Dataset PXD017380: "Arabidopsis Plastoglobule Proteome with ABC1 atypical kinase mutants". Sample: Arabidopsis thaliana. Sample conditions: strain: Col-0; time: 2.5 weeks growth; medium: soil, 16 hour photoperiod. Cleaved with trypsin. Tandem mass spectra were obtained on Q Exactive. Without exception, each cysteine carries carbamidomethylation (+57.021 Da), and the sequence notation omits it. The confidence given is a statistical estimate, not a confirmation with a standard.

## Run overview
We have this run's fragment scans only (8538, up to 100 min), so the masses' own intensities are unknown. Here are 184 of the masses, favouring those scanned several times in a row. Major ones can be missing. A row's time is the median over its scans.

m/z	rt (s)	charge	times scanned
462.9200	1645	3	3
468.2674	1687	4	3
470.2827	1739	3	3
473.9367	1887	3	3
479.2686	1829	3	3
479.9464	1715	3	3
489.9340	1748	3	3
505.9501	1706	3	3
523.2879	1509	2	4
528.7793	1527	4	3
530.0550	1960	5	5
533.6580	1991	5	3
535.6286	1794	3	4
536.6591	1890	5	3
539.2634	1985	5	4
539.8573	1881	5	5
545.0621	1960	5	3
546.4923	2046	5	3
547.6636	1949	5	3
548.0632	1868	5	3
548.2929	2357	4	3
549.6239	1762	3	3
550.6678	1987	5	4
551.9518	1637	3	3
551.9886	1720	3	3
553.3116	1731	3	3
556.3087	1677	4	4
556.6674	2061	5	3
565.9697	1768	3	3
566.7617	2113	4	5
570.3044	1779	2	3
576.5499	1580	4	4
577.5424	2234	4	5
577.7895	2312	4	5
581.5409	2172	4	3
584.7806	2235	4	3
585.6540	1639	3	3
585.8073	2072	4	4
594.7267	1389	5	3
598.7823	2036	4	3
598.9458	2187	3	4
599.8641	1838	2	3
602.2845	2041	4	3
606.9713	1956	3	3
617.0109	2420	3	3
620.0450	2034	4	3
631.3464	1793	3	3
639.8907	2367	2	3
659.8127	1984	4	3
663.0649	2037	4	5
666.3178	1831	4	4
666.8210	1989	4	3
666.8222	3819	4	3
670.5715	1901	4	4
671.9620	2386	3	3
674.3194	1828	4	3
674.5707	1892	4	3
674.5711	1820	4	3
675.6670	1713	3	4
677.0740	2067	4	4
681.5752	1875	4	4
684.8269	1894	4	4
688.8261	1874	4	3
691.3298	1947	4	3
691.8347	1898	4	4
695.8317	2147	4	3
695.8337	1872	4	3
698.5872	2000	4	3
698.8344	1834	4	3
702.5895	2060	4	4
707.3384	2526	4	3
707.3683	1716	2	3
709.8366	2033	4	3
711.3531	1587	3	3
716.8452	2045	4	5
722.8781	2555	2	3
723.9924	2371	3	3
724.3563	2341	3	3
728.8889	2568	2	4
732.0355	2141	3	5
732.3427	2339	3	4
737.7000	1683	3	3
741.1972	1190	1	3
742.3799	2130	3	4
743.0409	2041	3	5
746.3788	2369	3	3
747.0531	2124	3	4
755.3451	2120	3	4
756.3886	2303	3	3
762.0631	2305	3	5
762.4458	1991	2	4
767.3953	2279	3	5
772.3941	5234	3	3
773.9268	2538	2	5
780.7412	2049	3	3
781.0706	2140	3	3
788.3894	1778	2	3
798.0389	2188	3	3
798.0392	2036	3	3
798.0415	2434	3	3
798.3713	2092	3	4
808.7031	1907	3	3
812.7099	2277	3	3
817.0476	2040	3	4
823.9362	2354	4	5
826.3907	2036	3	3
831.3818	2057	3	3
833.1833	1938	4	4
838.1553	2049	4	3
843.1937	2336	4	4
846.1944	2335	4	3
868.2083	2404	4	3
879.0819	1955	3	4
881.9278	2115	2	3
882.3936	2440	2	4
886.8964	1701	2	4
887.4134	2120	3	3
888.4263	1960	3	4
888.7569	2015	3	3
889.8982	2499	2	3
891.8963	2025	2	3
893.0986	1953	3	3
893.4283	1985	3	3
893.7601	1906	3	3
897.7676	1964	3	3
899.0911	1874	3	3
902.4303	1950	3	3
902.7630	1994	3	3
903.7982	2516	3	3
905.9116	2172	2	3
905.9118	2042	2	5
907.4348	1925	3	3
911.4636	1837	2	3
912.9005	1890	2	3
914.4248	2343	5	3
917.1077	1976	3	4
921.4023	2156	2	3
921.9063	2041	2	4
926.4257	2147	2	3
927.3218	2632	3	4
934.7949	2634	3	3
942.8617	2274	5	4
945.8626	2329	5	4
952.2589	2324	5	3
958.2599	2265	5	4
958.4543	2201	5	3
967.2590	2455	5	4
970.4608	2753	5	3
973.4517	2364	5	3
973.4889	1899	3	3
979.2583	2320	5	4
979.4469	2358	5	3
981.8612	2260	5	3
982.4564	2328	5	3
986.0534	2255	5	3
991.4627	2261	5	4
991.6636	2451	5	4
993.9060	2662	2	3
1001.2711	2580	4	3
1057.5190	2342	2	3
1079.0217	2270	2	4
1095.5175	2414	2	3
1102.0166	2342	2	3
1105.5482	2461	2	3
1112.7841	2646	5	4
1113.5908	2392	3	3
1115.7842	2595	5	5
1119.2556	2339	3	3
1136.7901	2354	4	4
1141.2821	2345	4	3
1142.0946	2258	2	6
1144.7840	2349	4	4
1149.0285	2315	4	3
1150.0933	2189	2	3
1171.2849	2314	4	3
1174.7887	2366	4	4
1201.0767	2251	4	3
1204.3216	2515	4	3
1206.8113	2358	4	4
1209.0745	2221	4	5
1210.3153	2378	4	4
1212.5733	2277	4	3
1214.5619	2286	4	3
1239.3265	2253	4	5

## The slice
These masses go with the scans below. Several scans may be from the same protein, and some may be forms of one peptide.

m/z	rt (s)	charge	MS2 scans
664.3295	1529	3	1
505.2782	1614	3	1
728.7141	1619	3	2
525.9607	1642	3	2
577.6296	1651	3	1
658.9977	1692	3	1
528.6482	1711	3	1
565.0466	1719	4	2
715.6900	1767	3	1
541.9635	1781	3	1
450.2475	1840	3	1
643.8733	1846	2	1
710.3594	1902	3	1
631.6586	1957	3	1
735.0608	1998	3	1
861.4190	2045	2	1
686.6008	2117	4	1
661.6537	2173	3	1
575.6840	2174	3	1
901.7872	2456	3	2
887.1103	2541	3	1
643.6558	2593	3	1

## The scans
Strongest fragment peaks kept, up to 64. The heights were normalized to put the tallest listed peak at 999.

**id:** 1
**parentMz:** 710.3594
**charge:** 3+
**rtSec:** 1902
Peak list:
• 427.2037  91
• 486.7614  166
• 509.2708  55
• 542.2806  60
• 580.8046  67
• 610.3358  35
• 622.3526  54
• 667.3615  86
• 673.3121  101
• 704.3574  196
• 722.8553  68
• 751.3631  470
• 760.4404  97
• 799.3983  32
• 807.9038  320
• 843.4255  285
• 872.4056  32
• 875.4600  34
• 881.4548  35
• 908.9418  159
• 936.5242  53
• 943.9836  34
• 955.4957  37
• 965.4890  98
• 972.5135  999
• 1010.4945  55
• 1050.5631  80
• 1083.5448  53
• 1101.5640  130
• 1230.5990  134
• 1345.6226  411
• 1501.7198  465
Peak annotations: 760.4404 [y6] | 875.4600 [y7 +D] | 972.5135 [y8 +P] | 486.7614 [y8²⁺] | 1101.5640 [y9 +E] | 1230.5990 [y10 +E] | 1345.6226 [y11 +D] | 673.3121 [y11²⁺] | 722.8553 [y12²⁺ +V] | 1501.7198 [y13 +G] | 751.3631 [y13²⁺] | 807.9038 [y14²⁺ +I] | 843.4255 [y15²⁺ +A] | 908.9418 [y16²⁺ +M] | 965.4890 [y17²⁺ +I] | 955.4957 [y8-NH3] | 1083.5448 [y9-H2O] | 542.2806 [y9-H2O²⁺] | 799.3983 [y14-NH3²⁺] | 427.2037 [b4-NH3] | 610.3358 [b6-H2O] | 667.3615 [b7-H2O] | 881.4548 [b9-H2O] | 1010.4945 [b10-H2O] | 704.3574 [precursor-H2O³⁺]
Sequences that fit:
#1 QAIMAIGVDEEPDNKTLER [99%]

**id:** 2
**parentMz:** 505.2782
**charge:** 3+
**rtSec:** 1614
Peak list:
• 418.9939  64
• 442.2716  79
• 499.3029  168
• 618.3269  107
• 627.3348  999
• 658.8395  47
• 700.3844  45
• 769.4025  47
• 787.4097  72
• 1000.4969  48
Peak annotations: 442.2716 [y4] | 499.3029 [y5 +G] | 1000.4969 [y10] | 627.3348 [y12²⁺ +PR] | 700.3844 [b6] | 787.4097 [b7 +S] | 618.3269 [y12-H2O²⁺] | 769.4025 [b7-H2O]
Sequences that fit:
#1 FLPRGESVEGPAVR [90%]

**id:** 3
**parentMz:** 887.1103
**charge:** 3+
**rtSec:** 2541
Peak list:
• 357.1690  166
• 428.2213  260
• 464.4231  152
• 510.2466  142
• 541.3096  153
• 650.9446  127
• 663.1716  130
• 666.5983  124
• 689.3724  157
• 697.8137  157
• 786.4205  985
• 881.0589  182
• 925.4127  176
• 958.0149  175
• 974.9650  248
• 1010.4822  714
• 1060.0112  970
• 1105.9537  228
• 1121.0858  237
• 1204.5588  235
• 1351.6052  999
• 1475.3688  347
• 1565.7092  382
Peak annotations: 689.3724 [y6] | 786.4205 [y7 +P] | 1204.5588 [y10 +CEE] | 1351.6052 [y11 +F] | 1565.7092 [y13 +DV] | 974.9650 [y17²⁺] | 1010.4822 [y18²⁺ +A] | 1060.0112 [y19²⁺ +V] | 428.2213 [b5] | 541.3096 [b6 +I]
Sequences that fit:
#1 ALDAGIVAQAALDVFCEEPPSKDSR [90%]

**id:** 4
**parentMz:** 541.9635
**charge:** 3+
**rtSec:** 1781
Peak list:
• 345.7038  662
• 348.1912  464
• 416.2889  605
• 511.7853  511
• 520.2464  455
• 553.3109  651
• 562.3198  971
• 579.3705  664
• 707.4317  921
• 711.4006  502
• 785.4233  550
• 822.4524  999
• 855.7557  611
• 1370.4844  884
Peak annotations: 579.3705 [y4] | 707.4317 [y5 +Q] | 822.4524 [y6 +D] | 511.7853 [y8²⁺ +SL] | 562.3198 [y9²⁺ +T] | 711.4006 [y12²⁺ +GKL] | 345.7038 [y5-NH3²⁺] | 553.3109 [y9-H2O²⁺] | 785.4233 [b8-NH3] | 520.2464 [internal LDQY]
Sequences that fit:
#1 SDGKLTSLDQYIKR [90%]

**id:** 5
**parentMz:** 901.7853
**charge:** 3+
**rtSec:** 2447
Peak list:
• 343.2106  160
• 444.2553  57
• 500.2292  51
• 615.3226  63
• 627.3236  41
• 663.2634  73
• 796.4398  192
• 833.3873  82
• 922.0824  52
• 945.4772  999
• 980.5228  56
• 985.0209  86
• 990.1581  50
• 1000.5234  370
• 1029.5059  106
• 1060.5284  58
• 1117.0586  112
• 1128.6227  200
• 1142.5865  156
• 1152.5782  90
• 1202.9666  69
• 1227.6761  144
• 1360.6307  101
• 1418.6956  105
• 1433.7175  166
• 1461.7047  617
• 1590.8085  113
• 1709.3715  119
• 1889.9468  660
Peak annotations: 796.4398 [y6] | 1000.5234 [y8 +GF] | 1128.6227 [y9 +K] | 1227.6761 [y10 +V] | 1590.8085 [y13 +TFD] | 1889.9468 [y16 +PSD] | 945.4772 [y16²⁺] | 663.2634 [internal PSDTFD]
Sequences that fit:
#1 LDATANDIPSDTFDVKGFPTIYFR [90%]

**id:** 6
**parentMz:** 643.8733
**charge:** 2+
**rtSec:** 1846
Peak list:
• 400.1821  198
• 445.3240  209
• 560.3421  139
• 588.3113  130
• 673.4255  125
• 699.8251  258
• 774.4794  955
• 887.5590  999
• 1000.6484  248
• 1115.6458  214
Peak annotations: 560.3421 [y5] | 673.4255 [y6 +I] | 774.4794 [y7 +T] | 887.5590 [y8 +I] | 1000.6484 [y9 +I] | 1115.6458 [y10 +D] | 400.1821 [b4]
Sequences that fit:
#1 NGDIITIDIGKK [99%]

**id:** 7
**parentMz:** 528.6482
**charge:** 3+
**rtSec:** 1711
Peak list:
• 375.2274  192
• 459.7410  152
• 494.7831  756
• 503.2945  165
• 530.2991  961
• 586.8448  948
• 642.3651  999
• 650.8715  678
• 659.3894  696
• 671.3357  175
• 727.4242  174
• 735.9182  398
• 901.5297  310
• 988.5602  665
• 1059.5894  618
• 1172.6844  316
Peak annotations: 503.2945 [y4] | 659.3894 [y6 +GV] | 901.5297 [y9 +GGK] | 988.5602 [y10 +S] | 494.7831 [y10²⁺] | 1059.5894 [y11 +A] | 530.2991 [y11²⁺] | 1172.6844 [y12 +L] | 586.8448 [y12²⁺] | 650.8715 [y13²⁺ +Q] | 735.9182 [y15²⁺ +AV] | 642.3651 [y6-NH3] | 727.4242 [y15-NH3²⁺]
Sequences that fit:
#1 LAVQLASGGKGVQSIR [99%]

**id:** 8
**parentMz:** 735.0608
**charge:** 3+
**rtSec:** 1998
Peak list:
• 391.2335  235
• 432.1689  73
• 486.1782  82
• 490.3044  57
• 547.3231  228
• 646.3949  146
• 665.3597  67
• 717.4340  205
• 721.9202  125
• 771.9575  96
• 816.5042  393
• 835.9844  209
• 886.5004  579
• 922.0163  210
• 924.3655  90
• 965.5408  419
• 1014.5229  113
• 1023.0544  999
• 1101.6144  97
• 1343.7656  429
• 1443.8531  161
Peak annotations: 391.2335 [y3 +FPK] | 490.3044 [y4 +V] | 547.3231 [y5 +G] | 646.3949 [y6 +V] | 717.4340 [y7 +A] | 816.5042 [y8 +V] | 1343.7656 [y13] | 721.9202 [y14²⁺ +V] | 835.9844 [y16²⁺ +EV] | 886.5004 [y17²⁺ +T] | 922.0163 [y18²⁺ +A] | 965.5408 [y19²⁺ +S] | 1023.0544 [y20²⁺ +D] | 432.1689 [b5] | 1014.5229 [y20-NH3²⁺]
Sequences that fit:
#1 SADSATEVVGEKNVVAVGVFPK [99%]

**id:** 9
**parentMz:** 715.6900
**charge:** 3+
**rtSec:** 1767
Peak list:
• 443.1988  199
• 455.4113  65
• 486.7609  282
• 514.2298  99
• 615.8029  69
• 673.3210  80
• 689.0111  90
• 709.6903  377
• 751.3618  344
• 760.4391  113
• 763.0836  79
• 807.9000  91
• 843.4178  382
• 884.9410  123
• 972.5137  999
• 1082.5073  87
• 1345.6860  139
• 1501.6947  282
Compared with scan 1, this peptide measures about 15.99 Da heavier. The peaks in common include that scan's y6, y8, y8²⁺, y11²⁺, y13, y13²⁺, y14²⁺ and y15²⁺.
Peak annotations: 760.4391 [y6] | 972.5137 [y8 +PD] | 486.7609 [y8²⁺] | 615.8029 [y10²⁺ +EE] | 673.3210 [y11²⁺ +D] | 1501.6947 [y13 +GV] | 751.3618 [y13²⁺] | 807.9000 [y14²⁺ +I] | 843.4178 [y15²⁺ +A] | 443.1988 [b4-NH3] | 514.2298 [b5-NH3] | 709.6903 [precursor-H2O³⁺]
Sequences that fit:
#1 QAIM(+15.99)AIGVDEEPDNKTLER [90%]

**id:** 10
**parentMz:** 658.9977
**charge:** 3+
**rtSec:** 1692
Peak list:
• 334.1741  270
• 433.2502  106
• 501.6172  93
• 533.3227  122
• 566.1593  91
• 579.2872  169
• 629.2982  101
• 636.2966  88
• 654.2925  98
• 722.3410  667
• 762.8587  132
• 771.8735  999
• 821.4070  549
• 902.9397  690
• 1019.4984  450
Peak annotations: 533.3227 [y4] | 1019.4984 [y9] | 636.2966 [y11²⁺ +DH] | 722.3410 [y13²⁺ +TA] | 771.8735 [y14²⁺ +V] | 821.4070 [y15²⁺ +V] | 902.9397 [y16²⁺ +Y] | 334.1741 [b3 +GIY] | 433.2502 [b4 +V]
Sequences that fit:
#1 GIYVVTADHGNAEDMVKR [90%]

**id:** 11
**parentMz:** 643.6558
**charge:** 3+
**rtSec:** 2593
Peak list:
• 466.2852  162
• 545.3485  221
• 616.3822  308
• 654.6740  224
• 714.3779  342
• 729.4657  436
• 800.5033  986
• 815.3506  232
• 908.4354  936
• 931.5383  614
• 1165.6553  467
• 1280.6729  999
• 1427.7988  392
Peak annotations: 545.3485 [y4] | 616.3822 [y5 +A] | 729.4657 [y6 +L] | 800.5033 [y7 +A] | 931.5383 [y8 +M] | 1165.6553 [y10 +SF] | 1280.6729 [y11 +D] | 714.3779 [y12²⁺ +F] | 908.4354 [y16²⁺]
Sequences that fit:
#1 LSGDEFDSFMALAEKLR [99%]

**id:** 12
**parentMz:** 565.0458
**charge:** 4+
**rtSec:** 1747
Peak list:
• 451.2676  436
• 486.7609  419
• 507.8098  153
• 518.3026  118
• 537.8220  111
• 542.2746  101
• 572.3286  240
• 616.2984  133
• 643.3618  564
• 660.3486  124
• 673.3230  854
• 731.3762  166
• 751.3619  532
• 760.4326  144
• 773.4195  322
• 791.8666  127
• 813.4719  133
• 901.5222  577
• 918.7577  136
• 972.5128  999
Against scan 1, the neutral mass is about 128.10 Da heavier. The peaks in common include scan 1's y6, y8, y8²⁺, y11²⁺ and y13²⁺.
Peak annotations: 760.4326 [y6] | 972.5128 [y8 +PD] | 486.7609 [y8²⁺] | 673.3230 [y11²⁺ +DEE] | 751.3619 [y13²⁺ +GV] | 572.3286 [b5] | 643.3618 [b6 +A] | 813.4719 [b8 +IG] | 542.2746 [y9-H2O²⁺]
Sequences that fit:
#1 KQAIMAIGVDEEPDNKTLER [90%]

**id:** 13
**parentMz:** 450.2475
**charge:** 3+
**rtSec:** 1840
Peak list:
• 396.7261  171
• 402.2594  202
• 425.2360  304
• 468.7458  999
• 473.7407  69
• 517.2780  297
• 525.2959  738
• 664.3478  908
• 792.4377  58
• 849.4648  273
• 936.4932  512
Peak annotations: 517.2780 [y4] | 664.3478 [y5 +F] | 792.4377 [y6 +K] | 396.7261 [y6²⁺] | 849.4648 [y7 +G] | 425.2360 [y7²⁺] | 936.4932 [y8 +S] | 525.2959 [y9²⁺ +L]
Sequences that fit:
#1 DAILSGKFDQVR [99%]

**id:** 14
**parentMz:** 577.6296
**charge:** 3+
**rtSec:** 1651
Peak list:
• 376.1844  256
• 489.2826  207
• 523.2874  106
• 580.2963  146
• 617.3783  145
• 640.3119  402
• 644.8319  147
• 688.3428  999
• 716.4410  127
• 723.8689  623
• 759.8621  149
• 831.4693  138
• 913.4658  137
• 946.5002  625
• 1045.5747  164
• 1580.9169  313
Peak annotations: 489.2826 [y4] | 617.3783 [y5 +K] | 716.4410 [y6 +V] | 831.4693 [y7 +D] | 946.5002 [y8 +D] | 1045.5747 [y9 +V] | 523.2874 [y9²⁺] | 580.2963 [y10²⁺ +N] | 644.8319 [y11²⁺ +E] | 688.3428 [y12²⁺ +S] | 723.8689 [y13²⁺ +A]
Sequences that fit:
#1 GNLASENVDDVKISNR [99%]

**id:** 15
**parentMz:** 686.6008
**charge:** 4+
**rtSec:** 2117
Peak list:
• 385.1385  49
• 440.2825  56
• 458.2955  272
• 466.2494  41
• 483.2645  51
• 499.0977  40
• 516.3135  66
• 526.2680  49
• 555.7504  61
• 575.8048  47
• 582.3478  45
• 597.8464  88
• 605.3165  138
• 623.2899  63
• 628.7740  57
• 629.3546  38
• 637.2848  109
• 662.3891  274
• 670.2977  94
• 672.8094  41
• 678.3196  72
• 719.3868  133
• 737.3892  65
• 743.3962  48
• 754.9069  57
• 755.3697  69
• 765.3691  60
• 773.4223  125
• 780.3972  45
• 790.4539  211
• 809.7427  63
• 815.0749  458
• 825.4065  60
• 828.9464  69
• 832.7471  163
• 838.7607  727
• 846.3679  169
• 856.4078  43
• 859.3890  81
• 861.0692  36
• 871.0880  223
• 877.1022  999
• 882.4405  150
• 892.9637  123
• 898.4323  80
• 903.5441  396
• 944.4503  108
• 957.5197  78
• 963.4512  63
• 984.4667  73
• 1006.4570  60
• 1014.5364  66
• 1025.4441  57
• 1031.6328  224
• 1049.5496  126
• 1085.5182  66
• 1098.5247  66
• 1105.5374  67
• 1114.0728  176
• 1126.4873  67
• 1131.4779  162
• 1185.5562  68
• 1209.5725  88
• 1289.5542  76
Peak annotations: 458.2955 [y4] | 662.3891 [y6 +GF] | 790.4539 [y7 +Q] | 903.5441 [y8 +I] | 1031.6328 [y9 +K] | 516.3135 [y9²⁺] | 597.8464 [y10²⁺ +Y] | 719.3868 [y12²⁺ +NE] | 754.9069 [y13²⁺ +A] | 892.9637 [y15²⁺ +EF] | 1049.5496 [y18²⁺ +ANK] | 1114.0728 [y19²⁺ +E] | 815.0749 [y21³⁺ +SE] | 838.7607 [y22³⁺ +A] | 877.1022 [y23³⁺ +D] | 440.2825 [y4-H2O] | 773.4223 [y7-NH3]
Sequences that fit:
#1 IDASEEANKEFANEYKIQGFPTLK selected as M+1 [99%]

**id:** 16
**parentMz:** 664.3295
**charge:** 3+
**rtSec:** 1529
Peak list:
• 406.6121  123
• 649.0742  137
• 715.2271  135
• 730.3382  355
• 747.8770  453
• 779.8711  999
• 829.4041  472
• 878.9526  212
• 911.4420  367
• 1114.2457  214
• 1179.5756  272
Compared with scan 10, the neutral mass is about 16.00 Da heavier. Shifted by that mass, divided by the ion's charge: scan 10's y13²⁺ to 730.3382, y14²⁺ to 779.8711, y15²⁺ to 829.4041.
Peak annotations: 730.3382 [y13²⁺] | 779.8711 [y14²⁺ +V] | 829.4041 [y15²⁺ +V]
Sequences that fit:
#1 GIYVVTADHGNAEDM(+15.99)VKR [60%]

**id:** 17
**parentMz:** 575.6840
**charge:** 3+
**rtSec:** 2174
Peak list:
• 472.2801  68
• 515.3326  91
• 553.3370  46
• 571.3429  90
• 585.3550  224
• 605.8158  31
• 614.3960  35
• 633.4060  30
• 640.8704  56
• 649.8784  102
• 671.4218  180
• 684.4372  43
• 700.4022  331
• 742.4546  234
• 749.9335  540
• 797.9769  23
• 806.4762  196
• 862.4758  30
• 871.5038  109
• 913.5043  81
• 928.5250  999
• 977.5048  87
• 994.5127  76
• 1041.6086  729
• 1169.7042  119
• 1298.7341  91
Peak annotations: 515.3326 [y4] | 614.3960 [y5 +V] | 671.4218 [y6 +G] | 742.4546 [y7 +A] | 871.5038 [y8 +E] | 928.5250 [y9 +G] | 1041.6086 [y10 +L] | 1169.7042 [y11 +K] | 585.3550 [y11²⁺] | 1298.7341 [y12 +E] | 649.8784 [y12²⁺] | 700.4022 [y13²⁺ +T] | 749.9335 [y14²⁺ +V] | 806.4762 [y15²⁺ +L] | 684.4372 [b6] | 640.8704 [y12-H2O²⁺] | 472.2801 [internal TEKL]
Sequences that fit:
#1 ILVTEKLGEAGVNLLR [99%]
Likely interfering peptide: IITHPNFNGNTLDNDIM(+15.99)LIK, charge 4, m/z 575.55; its peaks: 633.4060 [y5] | 862.4758 [y7] | 977.5048 [y8] | 994.5127 [b9]

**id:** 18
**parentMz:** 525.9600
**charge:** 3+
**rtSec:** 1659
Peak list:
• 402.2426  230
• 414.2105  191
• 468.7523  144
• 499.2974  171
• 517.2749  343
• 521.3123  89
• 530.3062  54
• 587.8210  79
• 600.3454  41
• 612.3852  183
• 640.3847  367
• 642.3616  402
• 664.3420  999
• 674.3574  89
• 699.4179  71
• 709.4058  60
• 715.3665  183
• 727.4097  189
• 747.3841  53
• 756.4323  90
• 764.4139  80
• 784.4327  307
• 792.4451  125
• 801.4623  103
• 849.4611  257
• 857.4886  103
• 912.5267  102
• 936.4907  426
Compared with scan 13, the neutral mass is about 227.14 Da heavier. Recurring here: scan 13's y4, y5, y6, y7 and y8.
Peak annotations: 402.2426 [y3 +QVR] | 517.2749 [y4 +D] | 664.3420 [y5 +F] | 792.4451 [y6 +K] | 849.4611 [y7 +G] | 936.4907 [y8 +S] | 468.7523 [y8²⁺] | 414.2105 [b4] | 640.3847 [b6 +IL] | 727.4097 [b7 +S] | 784.4327 [b8 +G] | 912.5267 [b9 +K] | 530.3062 [b10²⁺ +F] | 587.8210 [b11²⁺ +D] | 709.4058 [b7-H2O] | 612.3852 [a6] | 699.4179 [a7]
Sequences that fit:
#1 ARDAILSGKFDQVR [99%]

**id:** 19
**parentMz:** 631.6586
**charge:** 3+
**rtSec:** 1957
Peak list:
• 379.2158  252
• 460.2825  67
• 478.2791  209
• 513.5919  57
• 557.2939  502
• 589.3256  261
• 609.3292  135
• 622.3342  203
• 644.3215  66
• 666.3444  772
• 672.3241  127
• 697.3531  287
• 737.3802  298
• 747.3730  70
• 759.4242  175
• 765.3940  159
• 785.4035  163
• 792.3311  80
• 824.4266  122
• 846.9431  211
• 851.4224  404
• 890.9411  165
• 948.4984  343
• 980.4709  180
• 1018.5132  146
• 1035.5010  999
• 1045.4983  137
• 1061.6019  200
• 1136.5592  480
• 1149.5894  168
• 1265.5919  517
Peak annotations: 379.2158 [y3 +GFR] | 478.2791 [y4 +V] | 609.3292 [y5 +M] | 666.3444 [y6 +G] | 737.3802 [y7 +A] | 851.4224 [y8 +N] | 980.4709 [y9 +E] | 1136.5592 [y11 +GV] | 1265.5919 [y12 +E] | 697.3531 [y13²⁺ +K] | 846.9431 [y16²⁺ +EAV]
Sequences that fit:
#1 LSEAVKEGVENAGMVGFR [99%]

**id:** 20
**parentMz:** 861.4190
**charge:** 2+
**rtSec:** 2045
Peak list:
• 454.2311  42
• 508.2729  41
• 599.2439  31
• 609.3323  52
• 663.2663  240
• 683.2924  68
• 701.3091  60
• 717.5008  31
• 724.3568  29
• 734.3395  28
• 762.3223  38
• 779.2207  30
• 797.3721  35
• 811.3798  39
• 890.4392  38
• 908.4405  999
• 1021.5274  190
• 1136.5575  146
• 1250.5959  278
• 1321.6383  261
Peak annotations: 508.2729 [y4] | 609.3323 [y5 +T] | 724.3568 [y6 +D] | 811.3798 [y7 +S] | 908.4405 [y8 +P] | 1021.5274 [y9 +I] | 1136.5575 [y10 +D] | 1250.5959 [y11 +N] | 1321.6383 [y12 +A] | 701.3091 [b7] | 890.4392 [y8-H2O] | 454.2311 [b5-H2O] | 683.2924 [b7-H2O] | 797.3721 [b8-NH3] | 663.2663 [internal PSDTFD]
Sequences that fit:
#1 LDATANDIPSDTFDVK [99%]

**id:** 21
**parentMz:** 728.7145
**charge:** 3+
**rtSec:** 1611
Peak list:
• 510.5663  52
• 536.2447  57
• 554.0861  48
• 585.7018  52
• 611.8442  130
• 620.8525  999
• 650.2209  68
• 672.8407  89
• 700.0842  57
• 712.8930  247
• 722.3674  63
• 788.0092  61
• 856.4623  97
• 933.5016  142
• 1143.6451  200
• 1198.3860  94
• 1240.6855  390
Peak annotations: 933.5016 [y8] | 1143.6451 [y10 +PI] | 1240.6855 [y11 +P] | 620.8525 [y11²⁺] | 712.8930 [y13²⁺ +PS] | 856.4623 [y16²⁺ +TAD] | 611.8442 [y11-H2O²⁺]
Sequences that fit:
#1 SAQSVTADPSPPITDTNKLNK [90%]

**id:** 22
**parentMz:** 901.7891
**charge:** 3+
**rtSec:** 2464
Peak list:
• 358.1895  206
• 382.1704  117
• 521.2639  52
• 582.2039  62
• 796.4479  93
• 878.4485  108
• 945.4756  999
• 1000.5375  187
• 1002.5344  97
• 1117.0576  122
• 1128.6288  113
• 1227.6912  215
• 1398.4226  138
The same precursor as scan 5 and at about the same time. The peaks in common include scan 5's y6, y8, y9, y10 and y16²⁺.
Peak annotations: 796.4479 [y6] | 1000.5375 [y8 +GF] | 1128.6288 [y9 +K] | 1227.6912 [y10 +V] | 945.4756 [y16²⁺]
Sequences that fit:
#1 LDATANDIPSDTFDVKGFPTIYFR [60%]

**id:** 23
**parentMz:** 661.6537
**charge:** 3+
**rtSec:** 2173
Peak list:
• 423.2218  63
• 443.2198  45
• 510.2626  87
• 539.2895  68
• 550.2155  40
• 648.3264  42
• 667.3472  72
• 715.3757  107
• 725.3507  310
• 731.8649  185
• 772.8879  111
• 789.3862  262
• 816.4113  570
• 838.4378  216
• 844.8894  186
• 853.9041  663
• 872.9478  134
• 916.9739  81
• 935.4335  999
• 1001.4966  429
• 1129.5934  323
Peak annotations: 423.2218 [y3 +FEK] | 510.2626 [y4 +S] | 725.3507 [y6 +SQ] | 838.4378 [y7 +I] | 1001.4966 [y8 +Y] | 1129.5934 [y9 +K] | 667.3472 [y11²⁺ +GF] | 731.8649 [y12²⁺ +E] | 789.3862 [y13²⁺ +D] | 853.9041 [y14²⁺ +E] | 935.4335 [y15²⁺ +Y] | 844.8894 [y14-H2O²⁺]
Sequences that fit:
#1 IYEDEGFKYISQSFEK [99%]

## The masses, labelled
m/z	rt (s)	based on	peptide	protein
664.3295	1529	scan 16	GIYVVTADHGNAEDM(+15.99)VKR (uncertain)	PGM2 (or a close relative), if the peptide is right
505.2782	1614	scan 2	FLPRGESVEGPAVR	PDIL1-2
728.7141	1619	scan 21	SAQSVTADPSPPITDTNKLNK	DHAD
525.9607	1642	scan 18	ARDAILSGKFDQVR	PGM2 (or a close relative)
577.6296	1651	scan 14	GNLASENVDDVKISNR	HSP90-7
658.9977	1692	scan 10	GIYVVTADHGNAEDMVKR	PGM2 (or a close relative)
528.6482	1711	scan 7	LAVQLASGGKGVQSIR	PGDH2
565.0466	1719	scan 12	KQAIMAIGVDEEPDNKTLER	PGDH2
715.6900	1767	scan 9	QAIM(+15.99)AIGVDEEPDNKTLER	PGDH2
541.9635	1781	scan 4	SDGKLTSLDQYIKR	HSP90-7
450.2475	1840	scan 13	DAILSGKFDQVR	PGM2 (or a close relative)
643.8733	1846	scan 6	NGDIITIDIGKK	DHAD
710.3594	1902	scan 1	QAIMAIGVDEEPDNKTLER	PGDH2
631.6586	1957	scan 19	LSEAVKEGVENAGMVGFR	DHAD
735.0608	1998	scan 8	SADSATEVVGEKNVVAVGVFPK	PDIL1-2
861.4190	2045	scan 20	LDATANDIPSDTFDVK	PDIL1-2
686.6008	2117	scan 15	IDASEEANKEFANEYKIQGFPTLK selected as M+1	PDIL1-2
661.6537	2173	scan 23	IYEDEGFKYISQSFEK	PGM2
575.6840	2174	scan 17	ILVTEKLGEAGVNLLR	PGDH2
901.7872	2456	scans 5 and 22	LDATANDIPSDTFDVKGFPTIYFR	PDIL1-2
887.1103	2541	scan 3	ALDAGIVAQAALDVFCEEPPSKDSR	PGDH2
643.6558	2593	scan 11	LSGDEFDSFMALAEKLR	PDIL1-2

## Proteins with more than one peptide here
- Scans 1, 3, 7, 9, 12 and 17: 5 peptides of D-3-phosphoglycerate dehydrogenase 2, chloroplastic (PGDH2, O04130). These scans cover residues 85-100, 324-348, 419-434 and 590-609 of its 624 residues.
- Scans 2, 5, 8, 11, 15 and 20: 6 peptides of Protein disulfide isomerase-like 1-2 (PDIL1-2, Q9SRG3). These scans cover residues 87-110, 148-186, 199-212 and 430-453 of its 508 residues. Scan 22 may belong here too.
- Scans 4 and 14: 2 peptides of Endoplasmin homolog (HSP90-7, Q9STX5). These scans cover residues 547-560 and 650-665 of its 823 residues.
- Scans 6, 19 and 21: 3 peptides of Dihydroxy-acid dehydratase, chloroplastic (DHAD, Q9LIR4). These scans cover residues 35-55, 107-124 and 549-560 of its 608 residues.
- Scans 10, 13, 18 and 23: 4 peptides of Probable 2,3-bisphosphoglycerate-independent phosphoglycerate mutase 2 (PGM2, Q9M9K1). These scans cover residues 111-126, 411-424 and 465-482 of its 560 residues. 3 of the peptides could also come from a close relative. Scan 16 may belong here too.